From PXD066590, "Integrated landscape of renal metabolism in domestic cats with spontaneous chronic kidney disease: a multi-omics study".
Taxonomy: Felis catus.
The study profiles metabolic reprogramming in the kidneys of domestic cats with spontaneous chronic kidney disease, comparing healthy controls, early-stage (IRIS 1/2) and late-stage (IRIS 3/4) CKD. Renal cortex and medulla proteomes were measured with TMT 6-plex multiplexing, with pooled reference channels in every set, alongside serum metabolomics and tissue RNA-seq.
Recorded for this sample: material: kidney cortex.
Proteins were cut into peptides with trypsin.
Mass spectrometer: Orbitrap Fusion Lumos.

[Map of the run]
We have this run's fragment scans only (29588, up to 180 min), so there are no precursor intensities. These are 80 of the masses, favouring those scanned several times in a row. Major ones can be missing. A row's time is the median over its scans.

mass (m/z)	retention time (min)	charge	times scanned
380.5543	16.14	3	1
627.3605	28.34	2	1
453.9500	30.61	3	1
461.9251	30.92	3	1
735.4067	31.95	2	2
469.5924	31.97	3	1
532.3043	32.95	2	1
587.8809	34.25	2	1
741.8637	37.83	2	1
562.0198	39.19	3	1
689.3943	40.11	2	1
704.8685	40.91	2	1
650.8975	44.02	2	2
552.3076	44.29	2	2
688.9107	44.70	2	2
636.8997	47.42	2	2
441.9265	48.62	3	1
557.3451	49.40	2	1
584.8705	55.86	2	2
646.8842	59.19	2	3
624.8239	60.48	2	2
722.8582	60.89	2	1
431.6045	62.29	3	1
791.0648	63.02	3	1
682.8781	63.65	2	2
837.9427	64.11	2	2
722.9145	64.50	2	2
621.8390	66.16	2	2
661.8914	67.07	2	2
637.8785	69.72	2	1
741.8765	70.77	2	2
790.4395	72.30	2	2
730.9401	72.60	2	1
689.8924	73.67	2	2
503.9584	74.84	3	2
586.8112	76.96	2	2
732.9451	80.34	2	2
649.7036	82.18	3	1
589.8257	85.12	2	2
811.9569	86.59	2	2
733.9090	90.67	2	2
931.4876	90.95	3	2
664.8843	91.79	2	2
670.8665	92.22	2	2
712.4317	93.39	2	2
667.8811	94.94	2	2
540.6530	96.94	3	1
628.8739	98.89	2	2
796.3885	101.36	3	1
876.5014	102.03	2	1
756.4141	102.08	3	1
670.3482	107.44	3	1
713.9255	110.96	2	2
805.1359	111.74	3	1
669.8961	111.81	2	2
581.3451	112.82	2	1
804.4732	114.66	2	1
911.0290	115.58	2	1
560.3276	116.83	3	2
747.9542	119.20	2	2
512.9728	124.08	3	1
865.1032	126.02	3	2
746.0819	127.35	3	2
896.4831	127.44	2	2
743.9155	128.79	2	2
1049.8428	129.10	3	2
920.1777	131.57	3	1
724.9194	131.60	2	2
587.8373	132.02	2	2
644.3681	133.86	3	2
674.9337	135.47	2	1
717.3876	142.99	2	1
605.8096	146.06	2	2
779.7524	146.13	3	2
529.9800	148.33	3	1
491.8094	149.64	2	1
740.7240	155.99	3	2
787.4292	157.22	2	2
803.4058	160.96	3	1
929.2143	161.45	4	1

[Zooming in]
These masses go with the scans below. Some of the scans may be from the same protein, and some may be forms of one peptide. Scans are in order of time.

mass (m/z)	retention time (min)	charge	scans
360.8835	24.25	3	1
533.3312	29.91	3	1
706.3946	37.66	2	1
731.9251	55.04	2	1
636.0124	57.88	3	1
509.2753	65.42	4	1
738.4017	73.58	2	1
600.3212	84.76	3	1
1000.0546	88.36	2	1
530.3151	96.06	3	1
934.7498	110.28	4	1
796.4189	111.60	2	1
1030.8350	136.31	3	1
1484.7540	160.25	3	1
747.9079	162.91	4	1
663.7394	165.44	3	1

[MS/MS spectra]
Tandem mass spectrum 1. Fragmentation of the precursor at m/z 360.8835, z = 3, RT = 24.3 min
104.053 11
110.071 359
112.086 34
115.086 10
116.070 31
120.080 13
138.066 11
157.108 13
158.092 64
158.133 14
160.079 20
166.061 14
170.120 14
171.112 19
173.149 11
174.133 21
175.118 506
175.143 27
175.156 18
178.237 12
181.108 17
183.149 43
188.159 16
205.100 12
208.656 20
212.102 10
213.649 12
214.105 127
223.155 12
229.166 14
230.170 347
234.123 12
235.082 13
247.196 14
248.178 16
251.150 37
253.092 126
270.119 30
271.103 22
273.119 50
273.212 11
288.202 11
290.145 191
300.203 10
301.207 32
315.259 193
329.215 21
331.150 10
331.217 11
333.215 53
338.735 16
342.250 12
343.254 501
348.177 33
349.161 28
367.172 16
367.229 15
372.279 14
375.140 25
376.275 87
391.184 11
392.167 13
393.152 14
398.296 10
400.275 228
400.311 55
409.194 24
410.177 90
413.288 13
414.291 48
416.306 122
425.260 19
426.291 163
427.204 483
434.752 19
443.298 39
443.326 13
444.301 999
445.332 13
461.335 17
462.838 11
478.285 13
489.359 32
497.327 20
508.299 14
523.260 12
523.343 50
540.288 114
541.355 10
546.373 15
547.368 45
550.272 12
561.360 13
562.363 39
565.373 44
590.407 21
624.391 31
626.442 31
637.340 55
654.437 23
First choice: (+229.16)-LTPIHDR
P(correct): 99%
Peak assignments: imm. H at 110.071, imm. R-NH3 at 112.086, y1-H2O at 157.108, y1-NH3 at 158.092, y1 at 175.118, y3-H2O²⁺ at 205.100, y3²⁺ at 214.105, int IH-CO at 223.155, whole tag at 230.170, int IH at 251.150, int HD at 253.092, y2-NH3 at 273.119, y2 at 290.145, a1 at 315.259, b1 at 343.254, y3-H2O at 409.194, y3-NH3 at 410.177, a2 at 416.306, b2-H2O at 426.291, y3 at 427.204, b2 at 444.301, y4-NH3 at 523.260, b3-H2O at 523.343, y4 at 540.288, b3 at 541.355, a4 at 626.442, y5 at 637.340, b4 at 654.437

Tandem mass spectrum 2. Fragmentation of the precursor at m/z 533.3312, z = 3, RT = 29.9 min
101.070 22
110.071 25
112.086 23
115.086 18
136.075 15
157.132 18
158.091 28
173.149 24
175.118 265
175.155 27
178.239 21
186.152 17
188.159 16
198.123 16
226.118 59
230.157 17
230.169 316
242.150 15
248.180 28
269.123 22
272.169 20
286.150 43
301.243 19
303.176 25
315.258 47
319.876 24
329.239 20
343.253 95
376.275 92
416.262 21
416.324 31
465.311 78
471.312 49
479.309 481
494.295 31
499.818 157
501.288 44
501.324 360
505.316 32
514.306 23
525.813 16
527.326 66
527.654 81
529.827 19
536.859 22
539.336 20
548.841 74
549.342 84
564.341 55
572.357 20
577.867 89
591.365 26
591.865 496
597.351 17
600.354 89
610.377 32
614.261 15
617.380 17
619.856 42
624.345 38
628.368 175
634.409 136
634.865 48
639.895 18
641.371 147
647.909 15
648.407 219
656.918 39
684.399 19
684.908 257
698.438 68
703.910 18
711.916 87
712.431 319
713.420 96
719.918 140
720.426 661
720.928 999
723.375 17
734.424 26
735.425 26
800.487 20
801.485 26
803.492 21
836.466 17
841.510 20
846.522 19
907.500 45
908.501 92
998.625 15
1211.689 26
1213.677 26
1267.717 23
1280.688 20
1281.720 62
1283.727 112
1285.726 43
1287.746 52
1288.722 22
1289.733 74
First choice: (+229.16)-LQEK(+229.16)PQIQR
P(correct): 99%
Peak assignments: imm. Q at 101.070, imm. R-NH3 at 112.086, y1-NH3 at 158.091, y1 at 175.118, whole tag at 230.169, y2-NH3 at 286.150, y2 at 303.176, a1 at 315.258, b1 at 343.253, y3 at 416.262, b2 at 471.312, b4²⁺ at 479.309, y6²⁺ at 499.818, precursor-H2O³⁺ at 527.326, precursor-NH3³⁺ at 527.654, y7²⁺ at 564.341, a3 at 572.357, b6²⁺ at 591.865, b3 at 600.354, y8-NH3²⁺ at 619.856, y5-NH3 at 624.345, y8²⁺ at 628.368, b7-NH3²⁺ at 639.895, y5 at 641.371, b7²⁺ at 648.407, b8²⁺ at 712.431, y6 at 998.625

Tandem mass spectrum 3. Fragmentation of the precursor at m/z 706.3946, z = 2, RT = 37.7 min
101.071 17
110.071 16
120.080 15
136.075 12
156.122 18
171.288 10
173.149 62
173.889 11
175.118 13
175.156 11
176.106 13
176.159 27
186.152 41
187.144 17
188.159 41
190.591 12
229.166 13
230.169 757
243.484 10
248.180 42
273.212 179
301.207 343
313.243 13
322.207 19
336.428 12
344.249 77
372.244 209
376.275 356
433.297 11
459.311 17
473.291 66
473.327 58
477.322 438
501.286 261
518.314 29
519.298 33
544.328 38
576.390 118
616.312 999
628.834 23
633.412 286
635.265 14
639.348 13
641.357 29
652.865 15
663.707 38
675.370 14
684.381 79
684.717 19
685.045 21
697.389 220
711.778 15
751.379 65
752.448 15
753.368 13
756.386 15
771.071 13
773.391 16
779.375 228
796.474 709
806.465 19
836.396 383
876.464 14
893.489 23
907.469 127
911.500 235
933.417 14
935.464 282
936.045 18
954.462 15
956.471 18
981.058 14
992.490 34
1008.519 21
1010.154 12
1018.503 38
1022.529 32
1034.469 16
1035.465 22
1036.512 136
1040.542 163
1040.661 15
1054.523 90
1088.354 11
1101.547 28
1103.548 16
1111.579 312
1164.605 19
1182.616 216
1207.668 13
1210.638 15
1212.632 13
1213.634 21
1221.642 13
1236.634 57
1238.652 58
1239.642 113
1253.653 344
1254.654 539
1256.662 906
First choice: (+229.16)-AAEDYGVTK(+229.16)
P(correct): 99%
Peak assignments: imm. Y at 136.075, whole tag at 230.169, a1 at 273.212, b1 at 301.207, a2 at 344.249, b2 at 372.244, y1 at 376.275, y2-H2O at 459.311, a3 at 473.291, y2 at 477.322, b3 at 501.286, y3 at 576.390, b4 at 616.312, y4 at 633.412, precursor-H2O²⁺ at 697.389, a5 at 751.379, b5 at 779.375, y5 at 796.474, b6 at 836.396, y6-H2O at 893.489, a7 at 907.469, y6 at 911.500, b7 at 935.464, a8 at 1008.519, b8-H2O at 1018.503, y7-H2O at 1022.529, b8 at 1036.512, y7 at 1040.542, y8 at 1111.579

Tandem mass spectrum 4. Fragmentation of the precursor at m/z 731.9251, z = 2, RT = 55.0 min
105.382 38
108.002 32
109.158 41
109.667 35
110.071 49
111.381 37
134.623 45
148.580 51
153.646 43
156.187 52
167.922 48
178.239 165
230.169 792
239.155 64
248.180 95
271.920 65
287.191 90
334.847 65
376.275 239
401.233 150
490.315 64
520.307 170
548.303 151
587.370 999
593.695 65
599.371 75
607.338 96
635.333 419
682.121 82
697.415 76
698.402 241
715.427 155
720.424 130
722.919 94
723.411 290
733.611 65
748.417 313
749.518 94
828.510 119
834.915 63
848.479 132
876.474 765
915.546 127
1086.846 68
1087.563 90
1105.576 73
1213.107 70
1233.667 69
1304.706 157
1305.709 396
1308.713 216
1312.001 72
First choice: (+229.16)-GNFSIQPNK(+229.16)
P(correct): 99%
Peak assignments: whole tag at 230.169, b1 at 287.191, y1 at 376.275, b2 at 401.233, y2 at 490.315, a3 at 520.307, b3 at 548.303, y3 at 587.370, a4 at 607.338, b4 at 635.333, y4-H2O at 697.415, y4-NH3 at 698.402, y4 at 715.427, a5 at 720.424, precursor-H2O²⁺ at 722.919, precursor-NH3²⁺ at 723.411, b5 at 748.417, y5 at 828.510, a6 at 848.479, b6 at 876.474, y6 at 915.546, b8 at 1087.563

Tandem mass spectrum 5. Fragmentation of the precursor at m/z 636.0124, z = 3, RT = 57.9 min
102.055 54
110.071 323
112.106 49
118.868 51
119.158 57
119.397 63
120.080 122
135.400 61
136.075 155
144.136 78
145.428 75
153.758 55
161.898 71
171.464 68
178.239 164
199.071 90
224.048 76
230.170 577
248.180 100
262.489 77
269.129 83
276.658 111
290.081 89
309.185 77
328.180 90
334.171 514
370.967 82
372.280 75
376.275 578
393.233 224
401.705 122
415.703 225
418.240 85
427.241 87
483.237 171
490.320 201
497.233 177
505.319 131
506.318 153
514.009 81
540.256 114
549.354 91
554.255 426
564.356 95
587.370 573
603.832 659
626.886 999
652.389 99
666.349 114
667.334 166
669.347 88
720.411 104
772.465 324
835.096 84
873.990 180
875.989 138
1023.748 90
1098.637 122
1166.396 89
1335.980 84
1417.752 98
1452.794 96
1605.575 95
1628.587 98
First choice: (+229.16)-GGAHDYYNVLPNK(+229.16)
P(correct): 99%
Peak assignments: imm. H at 110.071, imm. Y at 136.075, whole tag at 230.170, b4²⁺ at 276.658, b5²⁺ at 334.171, y1 at 376.275, b6²⁺ at 415.703, y2 at 490.320, b7²⁺ at 497.233, b8²⁺ at 554.255, y3 at 587.370, b5 at 667.334, y9-NH3²⁺ at 669.347

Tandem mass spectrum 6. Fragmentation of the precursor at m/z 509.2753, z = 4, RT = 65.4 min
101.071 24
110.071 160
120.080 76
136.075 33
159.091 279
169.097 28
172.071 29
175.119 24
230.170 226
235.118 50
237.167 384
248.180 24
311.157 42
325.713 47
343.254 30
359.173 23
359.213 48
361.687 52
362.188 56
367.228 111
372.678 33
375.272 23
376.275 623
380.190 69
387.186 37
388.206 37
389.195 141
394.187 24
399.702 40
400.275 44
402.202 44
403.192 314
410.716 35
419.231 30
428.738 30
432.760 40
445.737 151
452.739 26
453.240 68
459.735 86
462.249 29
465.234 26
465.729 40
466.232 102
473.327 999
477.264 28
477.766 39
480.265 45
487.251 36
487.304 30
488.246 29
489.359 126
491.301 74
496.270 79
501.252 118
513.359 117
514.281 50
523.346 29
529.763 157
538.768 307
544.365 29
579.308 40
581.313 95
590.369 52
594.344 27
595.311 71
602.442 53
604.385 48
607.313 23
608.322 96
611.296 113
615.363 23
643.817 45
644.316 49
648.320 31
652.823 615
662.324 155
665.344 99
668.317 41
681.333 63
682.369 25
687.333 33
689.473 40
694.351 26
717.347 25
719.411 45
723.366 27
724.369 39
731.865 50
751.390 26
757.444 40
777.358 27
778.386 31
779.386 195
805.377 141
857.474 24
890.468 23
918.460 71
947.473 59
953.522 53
First choice: (+229.16)-EHN(+0.98)GHITGIDWAPK(+229.16)
P(correct): 99%
Peak assignments: imm. H at 110.071, imm. W at 159.091, int AP at 169.097, whole tag at 230.170, y2²⁺ at 237.167, b1 at 359.213, y1 at 376.275, int TGID at 387.186, b5-H2O²⁺ at 394.187, b5²⁺ at 403.192, b6²⁺ at 459.735, y2 at 473.327, b2 at 496.270, b7-H2O²⁺ at 501.252, b8-H2O²⁺ at 529.763, b8²⁺ at 538.768, y3 at 544.365, b9²⁺ at 595.311, b3 at 611.296, b10-H2O²⁺ at 643.817, b10-NH3²⁺ at 644.316, b10²⁺ at 652.823, b4 at 668.317, b5 at 805.377, a6 at 890.468, b6 at 918.460

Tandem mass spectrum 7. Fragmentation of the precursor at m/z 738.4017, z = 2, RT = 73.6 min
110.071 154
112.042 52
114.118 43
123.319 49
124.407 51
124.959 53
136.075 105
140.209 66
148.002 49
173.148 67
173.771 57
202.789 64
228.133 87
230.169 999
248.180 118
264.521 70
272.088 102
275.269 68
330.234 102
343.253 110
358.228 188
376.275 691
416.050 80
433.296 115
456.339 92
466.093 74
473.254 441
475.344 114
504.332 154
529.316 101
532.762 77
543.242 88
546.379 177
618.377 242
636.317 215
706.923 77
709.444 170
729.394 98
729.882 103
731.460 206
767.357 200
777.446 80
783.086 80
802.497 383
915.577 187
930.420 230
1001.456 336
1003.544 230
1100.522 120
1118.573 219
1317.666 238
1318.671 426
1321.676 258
First choice: (+229.16)-QDYMYAVK(+229.16)
P(correct): 99%
Peak assignments: imm. Y at 136.075, whole tag at 230.169, a1 at 330.234, b1 at 358.228, y1 at 376.275, b2 at 473.254, y2 at 475.344, y3 at 546.379, b3 at 636.317, y4 at 709.444, precursor-H2O²⁺ at 729.394, precursor-NH3²⁺ at 729.882, b4 at 767.357, b5 at 930.420, b6 at 1001.456, y6 at 1003.544, b7 at 1100.522, y7 at 1118.573

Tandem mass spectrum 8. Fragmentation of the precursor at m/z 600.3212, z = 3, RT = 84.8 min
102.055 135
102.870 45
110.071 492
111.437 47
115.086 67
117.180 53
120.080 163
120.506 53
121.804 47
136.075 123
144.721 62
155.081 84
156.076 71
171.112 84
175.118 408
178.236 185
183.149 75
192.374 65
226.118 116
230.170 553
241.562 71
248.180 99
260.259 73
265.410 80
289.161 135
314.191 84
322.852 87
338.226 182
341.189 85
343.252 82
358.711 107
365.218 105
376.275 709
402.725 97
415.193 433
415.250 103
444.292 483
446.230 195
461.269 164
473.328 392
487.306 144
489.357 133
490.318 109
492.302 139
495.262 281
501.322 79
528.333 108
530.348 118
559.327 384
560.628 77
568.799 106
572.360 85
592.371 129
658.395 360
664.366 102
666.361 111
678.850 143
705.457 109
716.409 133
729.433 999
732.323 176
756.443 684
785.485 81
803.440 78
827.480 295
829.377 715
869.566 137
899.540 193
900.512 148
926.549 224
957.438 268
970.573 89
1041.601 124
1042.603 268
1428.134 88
First choice: (+229.16)-LTDVAIGAPGEQENR
P(correct): 99%
Peak assignments: imm. E at 102.055, y1 at 175.118, int GAP at 226.118, whole tag at 230.170, y2 at 289.161, b1 at 343.252, y7²⁺ at 415.193, b3 at 559.327, b4 at 658.395, b5 at 729.433, y6 at 732.323, y7 at 829.377, b7 at 899.540, y9 at 957.438, b8 at 970.573
Probable co-eluting peptide: (+229.16)-GQILDAVVR (2+), giving b2 at 415.250, y4 at 444.292, b3 at 528.333, b5 at 756.443, y7 at 785.485, b6 at 827.480, b7 at 926.549

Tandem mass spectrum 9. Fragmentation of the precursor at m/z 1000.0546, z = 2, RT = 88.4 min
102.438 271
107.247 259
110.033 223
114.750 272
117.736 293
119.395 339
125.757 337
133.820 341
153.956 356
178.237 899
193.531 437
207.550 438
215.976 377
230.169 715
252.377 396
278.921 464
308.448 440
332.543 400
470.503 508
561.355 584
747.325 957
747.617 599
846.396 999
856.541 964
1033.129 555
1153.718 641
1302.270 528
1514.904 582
First choice: (+229.16)-C(+57.02)NNEVPTVPVVGQK(+229.16)
P(correct): 90%
Peak assignments: whole tag at 230.169, y3 at 561.355, b4 at 747.325, b5 at 846.396, y6 at 856.541, y9 at 1153.718

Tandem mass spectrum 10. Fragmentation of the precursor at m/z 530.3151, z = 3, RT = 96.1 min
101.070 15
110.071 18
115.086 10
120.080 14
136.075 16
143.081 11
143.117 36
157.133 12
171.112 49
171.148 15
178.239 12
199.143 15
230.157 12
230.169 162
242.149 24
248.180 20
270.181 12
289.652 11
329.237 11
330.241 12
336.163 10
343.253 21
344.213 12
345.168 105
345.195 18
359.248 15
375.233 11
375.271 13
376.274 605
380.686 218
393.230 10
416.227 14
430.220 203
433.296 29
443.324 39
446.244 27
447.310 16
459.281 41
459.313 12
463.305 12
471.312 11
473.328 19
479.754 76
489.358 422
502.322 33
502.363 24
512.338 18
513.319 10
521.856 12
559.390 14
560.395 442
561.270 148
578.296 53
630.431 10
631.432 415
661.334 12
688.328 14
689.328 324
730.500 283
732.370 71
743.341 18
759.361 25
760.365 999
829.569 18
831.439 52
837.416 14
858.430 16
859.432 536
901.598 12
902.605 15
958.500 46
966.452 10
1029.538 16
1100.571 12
First choice: (+229.16)-DTDQAVVAALK(+229.16)
P(correct): 99%
Peak assignments: imm. Q at 101.070, int AA-CO at 115.086, int AA at 143.081, int AV-CO at 143.117, int AV at 171.112, int VV-CO at 171.148, int VV at 199.143, whole tag at 230.169, int VAA at 242.149, int AVV at 270.181, b1 at 345.195, y1-NH3 at 359.248, y1 at 376.274, b2 at 446.244, y2 at 489.358, y3 at 560.395, b3 at 561.270, y4 at 631.432, a4 at 661.334, b4 at 689.328, y5 at 730.500, a5 at 732.370, b5-NH3 at 743.341, b5 at 760.365, y6 at 829.569, a6 at 831.439, b6 at 859.432, b7 at 958.500, b8 at 1029.538, b9 at 1100.571

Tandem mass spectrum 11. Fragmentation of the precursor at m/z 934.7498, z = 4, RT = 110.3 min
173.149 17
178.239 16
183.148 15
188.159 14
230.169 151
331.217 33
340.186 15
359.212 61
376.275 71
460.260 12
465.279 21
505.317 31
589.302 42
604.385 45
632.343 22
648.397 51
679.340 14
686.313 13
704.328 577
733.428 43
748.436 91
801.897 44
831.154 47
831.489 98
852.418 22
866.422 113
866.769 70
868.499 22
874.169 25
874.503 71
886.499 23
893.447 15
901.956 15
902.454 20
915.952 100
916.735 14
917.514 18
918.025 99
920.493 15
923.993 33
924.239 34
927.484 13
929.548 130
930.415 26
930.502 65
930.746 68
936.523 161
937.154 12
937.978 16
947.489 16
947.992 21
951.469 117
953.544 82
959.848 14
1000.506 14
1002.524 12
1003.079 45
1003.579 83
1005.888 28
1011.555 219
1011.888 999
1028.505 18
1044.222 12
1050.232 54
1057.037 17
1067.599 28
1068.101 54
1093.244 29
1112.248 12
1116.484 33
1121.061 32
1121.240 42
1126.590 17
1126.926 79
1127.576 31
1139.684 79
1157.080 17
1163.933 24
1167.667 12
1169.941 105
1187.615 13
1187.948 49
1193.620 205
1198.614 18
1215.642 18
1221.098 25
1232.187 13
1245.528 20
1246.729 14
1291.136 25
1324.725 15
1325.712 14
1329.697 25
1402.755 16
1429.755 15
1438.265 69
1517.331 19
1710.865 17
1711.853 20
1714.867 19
First choice: (+229.16)-ETEDPEGEEK(+229.16)EVAPLEAERPLPVEVEK(+229.16)
P(correct): 99%
Peak assignments: whole tag at 230.169, a1 at 331.217, int PLE at 340.186, b1 at 359.212, y1 at 376.275, b2 at 460.260, y6²⁺ at 465.279, y2 at 505.317, b3 at 589.302, y3 at 604.385, y9²⁺ at 648.397, b4-H2O at 686.313, b4 at 704.328, y4 at 733.428, y11²⁺ at 748.436, b10²⁺ at 801.897, y18³⁺ at 831.154, y18³⁺ isotope at 831.489, b11²⁺ at 866.422, y19³⁺ at 874.169, y19³⁺ isotope at 874.503, b12²⁺ at 915.952, y14²⁺ at 918.025, y6 at 929.548, b6 at 930.415, b13²⁺ at 951.469, y15²⁺ at 953.544, y16²⁺ at 1003.079, y16²⁺ isotope at 1003.579, y23³⁺ at 1011.555, y17²⁺ at 1067.599, y17²⁺ isotope at 1068.101, b8 at 1116.484, b16²⁺ at 1121.061, y26³⁺ at 1126.590, y8 at 1139.684, b18²⁺ at 1221.098, b9 at 1245.528

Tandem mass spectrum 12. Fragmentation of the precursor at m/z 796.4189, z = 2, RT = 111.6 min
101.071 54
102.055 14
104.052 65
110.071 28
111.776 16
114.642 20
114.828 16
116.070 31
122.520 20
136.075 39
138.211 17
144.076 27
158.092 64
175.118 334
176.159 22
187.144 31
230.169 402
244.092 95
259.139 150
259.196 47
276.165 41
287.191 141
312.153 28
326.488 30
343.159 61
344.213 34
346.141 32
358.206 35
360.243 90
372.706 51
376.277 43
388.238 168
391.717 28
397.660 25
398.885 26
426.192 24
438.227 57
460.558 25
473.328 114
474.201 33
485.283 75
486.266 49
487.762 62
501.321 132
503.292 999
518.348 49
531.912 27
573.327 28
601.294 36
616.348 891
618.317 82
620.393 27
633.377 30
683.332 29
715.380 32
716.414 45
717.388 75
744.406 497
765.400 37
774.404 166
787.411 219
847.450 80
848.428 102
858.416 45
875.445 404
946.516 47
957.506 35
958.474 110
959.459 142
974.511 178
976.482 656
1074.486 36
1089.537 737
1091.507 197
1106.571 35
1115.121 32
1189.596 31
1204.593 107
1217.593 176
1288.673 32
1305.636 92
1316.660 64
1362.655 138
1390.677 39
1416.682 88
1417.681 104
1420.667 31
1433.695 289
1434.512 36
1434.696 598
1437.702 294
First choice: (+229.16)-GTLDQMVDQVTR
P(correct): 99%
Peak assignments: imm. Q at 101.071, imm. M at 104.052, y1-NH3 at 158.092, y1 at 175.118, whole tag at 230.169, int DQ at 244.092, y2-NH3 at 259.139, a1 at 259.196, y2 at 276.165, b1 at 287.191, int VDQ at 343.159, int MVD at 346.141, y3-NH3 at 358.206, a2 at 360.243, b2 at 388.238, a3 at 473.328, int DQMV at 474.201, y4-H2O at 485.283, y4-NH3 at 486.266, b3 at 501.321, y4 at 503.292, y5-NH3 at 601.294, b4 at 616.348, y5 at 618.317, a5 at 716.414, y6 at 717.388, b5 at 744.406, precursor-H2O²⁺ at 787.411, a6 at 847.450, y7 at 848.428, b6-NH3 at 858.416, b6 at 875.445, a7 at 946.516, y8-H2O at 958.474, y8-NH3 at 959.459, b7 at 974.511, y8 at 976.482, y9-NH3 at 1074.486, b8 at 1089.537, y9 at 1091.507, a9 at 1189.596, y10 at 1204.593, b9 at 1217.593, a10 at 1288.673, y11 at 1305.636, b10 at 1316.660

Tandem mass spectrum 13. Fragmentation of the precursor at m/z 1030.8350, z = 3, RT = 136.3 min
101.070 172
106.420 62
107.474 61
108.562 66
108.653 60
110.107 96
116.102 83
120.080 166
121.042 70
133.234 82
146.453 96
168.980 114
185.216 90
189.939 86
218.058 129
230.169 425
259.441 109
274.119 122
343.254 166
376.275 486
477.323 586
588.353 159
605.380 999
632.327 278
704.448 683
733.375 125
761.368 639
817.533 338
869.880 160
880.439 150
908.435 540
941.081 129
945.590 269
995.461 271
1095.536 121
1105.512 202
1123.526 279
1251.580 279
First choice: (+229.16)-IC(+57.02)EEFSQQADDQGC(+57.02)FTQLVQTK(+229.16)
P(correct): 99%
Peak assignments: imm. Q at 101.070, imm. F at 120.080, int GC(+57.02) at 218.058, whole tag at 230.169, b1 at 343.254, y1 at 376.275, y2 at 477.323, y3-NH3 at 588.353, y3 at 605.380, b3 at 632.327, y4 at 704.448, a4 at 733.375, b4 at 761.368, y5 at 817.533, a5 at 880.439, b5 at 908.435, y6 at 945.590, b6 at 995.461, a7 at 1095.536, b7-H2O at 1105.512, b7 at 1123.526, b8 at 1251.580

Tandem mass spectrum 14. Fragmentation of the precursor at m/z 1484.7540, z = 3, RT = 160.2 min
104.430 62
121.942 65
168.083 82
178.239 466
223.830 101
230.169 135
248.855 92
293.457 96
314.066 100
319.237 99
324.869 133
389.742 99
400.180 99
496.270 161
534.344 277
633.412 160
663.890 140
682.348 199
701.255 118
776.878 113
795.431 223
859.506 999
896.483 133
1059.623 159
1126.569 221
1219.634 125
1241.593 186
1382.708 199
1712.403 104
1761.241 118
First choice: (+229.16)-HEWITTEN(+0.98)GIGTVGISNFAQEALGDVVYC(+57.02)SLPEVGTK(+229.16) at M+1
P(correct): 85%
Peak assignments: whole tag at 230.169, int AQEA at 400.180, b2 at 496.270, y3 at 534.344, y4 at 633.412, b3 at 682.348, b12-NH3²⁺ at 776.878, b4 at 795.431, y6 at 859.506, b5 at 896.483, y8 at 1059.623, b7 at 1126.569, b8 at 1241.593, y10 at 1382.708

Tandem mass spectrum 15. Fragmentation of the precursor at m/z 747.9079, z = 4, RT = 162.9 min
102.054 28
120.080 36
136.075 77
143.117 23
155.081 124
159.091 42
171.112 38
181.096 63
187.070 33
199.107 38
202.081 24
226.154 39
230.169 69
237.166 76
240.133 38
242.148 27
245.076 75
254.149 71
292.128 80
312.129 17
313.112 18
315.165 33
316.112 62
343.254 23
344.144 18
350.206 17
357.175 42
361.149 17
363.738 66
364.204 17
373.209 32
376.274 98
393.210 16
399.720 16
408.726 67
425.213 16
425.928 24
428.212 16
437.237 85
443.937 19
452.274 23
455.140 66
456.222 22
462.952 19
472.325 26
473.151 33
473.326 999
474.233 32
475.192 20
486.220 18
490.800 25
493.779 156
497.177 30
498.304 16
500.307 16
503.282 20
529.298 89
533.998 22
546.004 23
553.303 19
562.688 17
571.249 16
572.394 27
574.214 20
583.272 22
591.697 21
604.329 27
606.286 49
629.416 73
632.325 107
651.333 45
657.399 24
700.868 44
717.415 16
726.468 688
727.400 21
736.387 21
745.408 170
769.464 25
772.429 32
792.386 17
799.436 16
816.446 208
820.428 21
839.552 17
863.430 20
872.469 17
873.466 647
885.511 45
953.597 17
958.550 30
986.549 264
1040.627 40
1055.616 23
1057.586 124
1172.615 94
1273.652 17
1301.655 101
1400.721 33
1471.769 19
First choice: (+229.16)-IC(+57.02)ELAGLADEVASVYQSNLPGVPK(+229.16)
P(correct): 99%
Peak assignments: imm. E at 102.054, imm. Y at 136.075, int GL-CO at 143.117, int PG at 155.081, int GL at 171.112, int AD at 187.070, int SN at 202.081, whole tag at 230.169, y2²⁺ at 237.166, int LAG at 242.148, int DE at 245.076, int PGV at 254.149, int YQ at 292.128, int SNL at 315.165, int ADE at 316.112, b1 at 343.254, int DEV at 344.144, int GLAD at 357.175, y5²⁺ at 363.738, y1 at 376.274, y2 at 473.326, b2 at 503.282, y3 at 572.394, a3 at 604.329, y4 at 629.416, b3 at 632.325, a4 at 717.415, y5 at 726.468, b4-H2O at 727.400, b4 at 745.408, b5 at 816.446, y6 at 839.552, b6 at 873.466, y7 at 953.597, a7 at 958.550, b7 at 986.549, y8 at 1040.627, b8 at 1057.586, b9 at 1172.615, a10 at 1273.652, b10 at 1301.655, b11 at 1400.721, b12 at 1471.769

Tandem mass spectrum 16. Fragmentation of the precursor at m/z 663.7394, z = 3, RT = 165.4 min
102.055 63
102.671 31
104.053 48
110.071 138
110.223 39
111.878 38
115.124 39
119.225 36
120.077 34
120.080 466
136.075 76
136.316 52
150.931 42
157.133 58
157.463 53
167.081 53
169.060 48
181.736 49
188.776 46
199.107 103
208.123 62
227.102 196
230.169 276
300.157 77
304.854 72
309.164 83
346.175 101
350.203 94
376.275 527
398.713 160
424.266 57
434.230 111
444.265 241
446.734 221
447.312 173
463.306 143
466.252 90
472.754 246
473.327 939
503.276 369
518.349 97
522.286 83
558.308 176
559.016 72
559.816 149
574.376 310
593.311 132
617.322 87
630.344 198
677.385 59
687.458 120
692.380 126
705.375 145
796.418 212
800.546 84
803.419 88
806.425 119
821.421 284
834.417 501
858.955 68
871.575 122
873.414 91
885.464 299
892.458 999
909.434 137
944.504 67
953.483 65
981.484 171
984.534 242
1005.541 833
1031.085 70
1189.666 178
First choice: (+229.16)-TVFDEAIIAILTPK(+229.16)
P(correct): 99%
Peak assignments: imm. E at 102.055, imm. F at 120.080, int TP at 199.107, whole tag at 230.169, y1 at 376.275, y2 at 473.327, y3 at 574.376, y4 at 687.458, b4 at 692.380, y5 at 800.546, b5-H2O at 803.419, b5 at 821.421, y6 at 871.575, b6 at 892.458, b7 at 1005.541, b9 at 1189.666

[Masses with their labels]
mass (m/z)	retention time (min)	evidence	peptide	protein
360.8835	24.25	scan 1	(+229.16)-LTPIHDR	PSMB6
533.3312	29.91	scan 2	(+229.16)-LQEK(+229.16)PQIQR	PZP
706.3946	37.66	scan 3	(+229.16)-AAEDYGVTK(+229.16)	TAGLN
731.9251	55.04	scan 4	(+229.16)-GNFSIQPNK(+229.16)	CYB5R1
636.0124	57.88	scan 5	(+229.16)-GGAHDYYNVLPNK(+229.16)	PM20D2
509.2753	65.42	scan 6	(+229.16)-EHN(+0.98)GHITGIDWAPK(+229.16)	Actin-related protein 2/3 complex subunit (A0ABI7WC10)
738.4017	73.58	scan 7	(+229.16)-QDYMYAVK(+229.16)	NADH dehydrogenase [ubiquinone] 1 subunit C2 (A0ABI8AGC1)
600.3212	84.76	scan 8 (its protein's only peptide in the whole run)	(+229.16)-LTDVAIGAPGEQENR	ITGAD (rests on one peptide)
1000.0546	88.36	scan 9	(+229.16)-C(+57.02)NNEVPTVPVVGQK(+229.16)	PZP
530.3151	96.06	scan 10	(+229.16)-DTDQAVVAALK(+229.16)	GGT1
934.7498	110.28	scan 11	(+229.16)-ETEDPEGEEK(+229.16)EVAPLEAERPLPVEVEK(+229.16)	HDGF
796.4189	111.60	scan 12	(+229.16)-GTLDQMVDQVTR	AFMID
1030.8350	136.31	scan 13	(+229.16)-IC(+57.02)EEFSQQADDQGC(+57.02)FTQLVQTK(+229.16)	PZP
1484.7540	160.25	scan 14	(+229.16)-HEWITTEN(+0.98)GIGTVGISNFAQEALGDVVYC(+57.02)SLPEVGTK(+229.16) at M+1	GCSH
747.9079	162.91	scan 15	(+229.16)-IC(+57.02)ELAGLADEVASVYQSNLPGVPK(+229.16)	MAVS
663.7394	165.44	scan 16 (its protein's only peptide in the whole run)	(+229.16)-TVFDEAIIAILTPK(+229.16)	RHOQ (rests on one peptide)

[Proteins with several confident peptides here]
- Scans 2, 9 and 13: 3 peptides of Pregnancy zone protein-like (PZP, A0ABI7YCX2). These scans cover residues 284-305, 890-903 and 1408-1416 of its 1485 residues.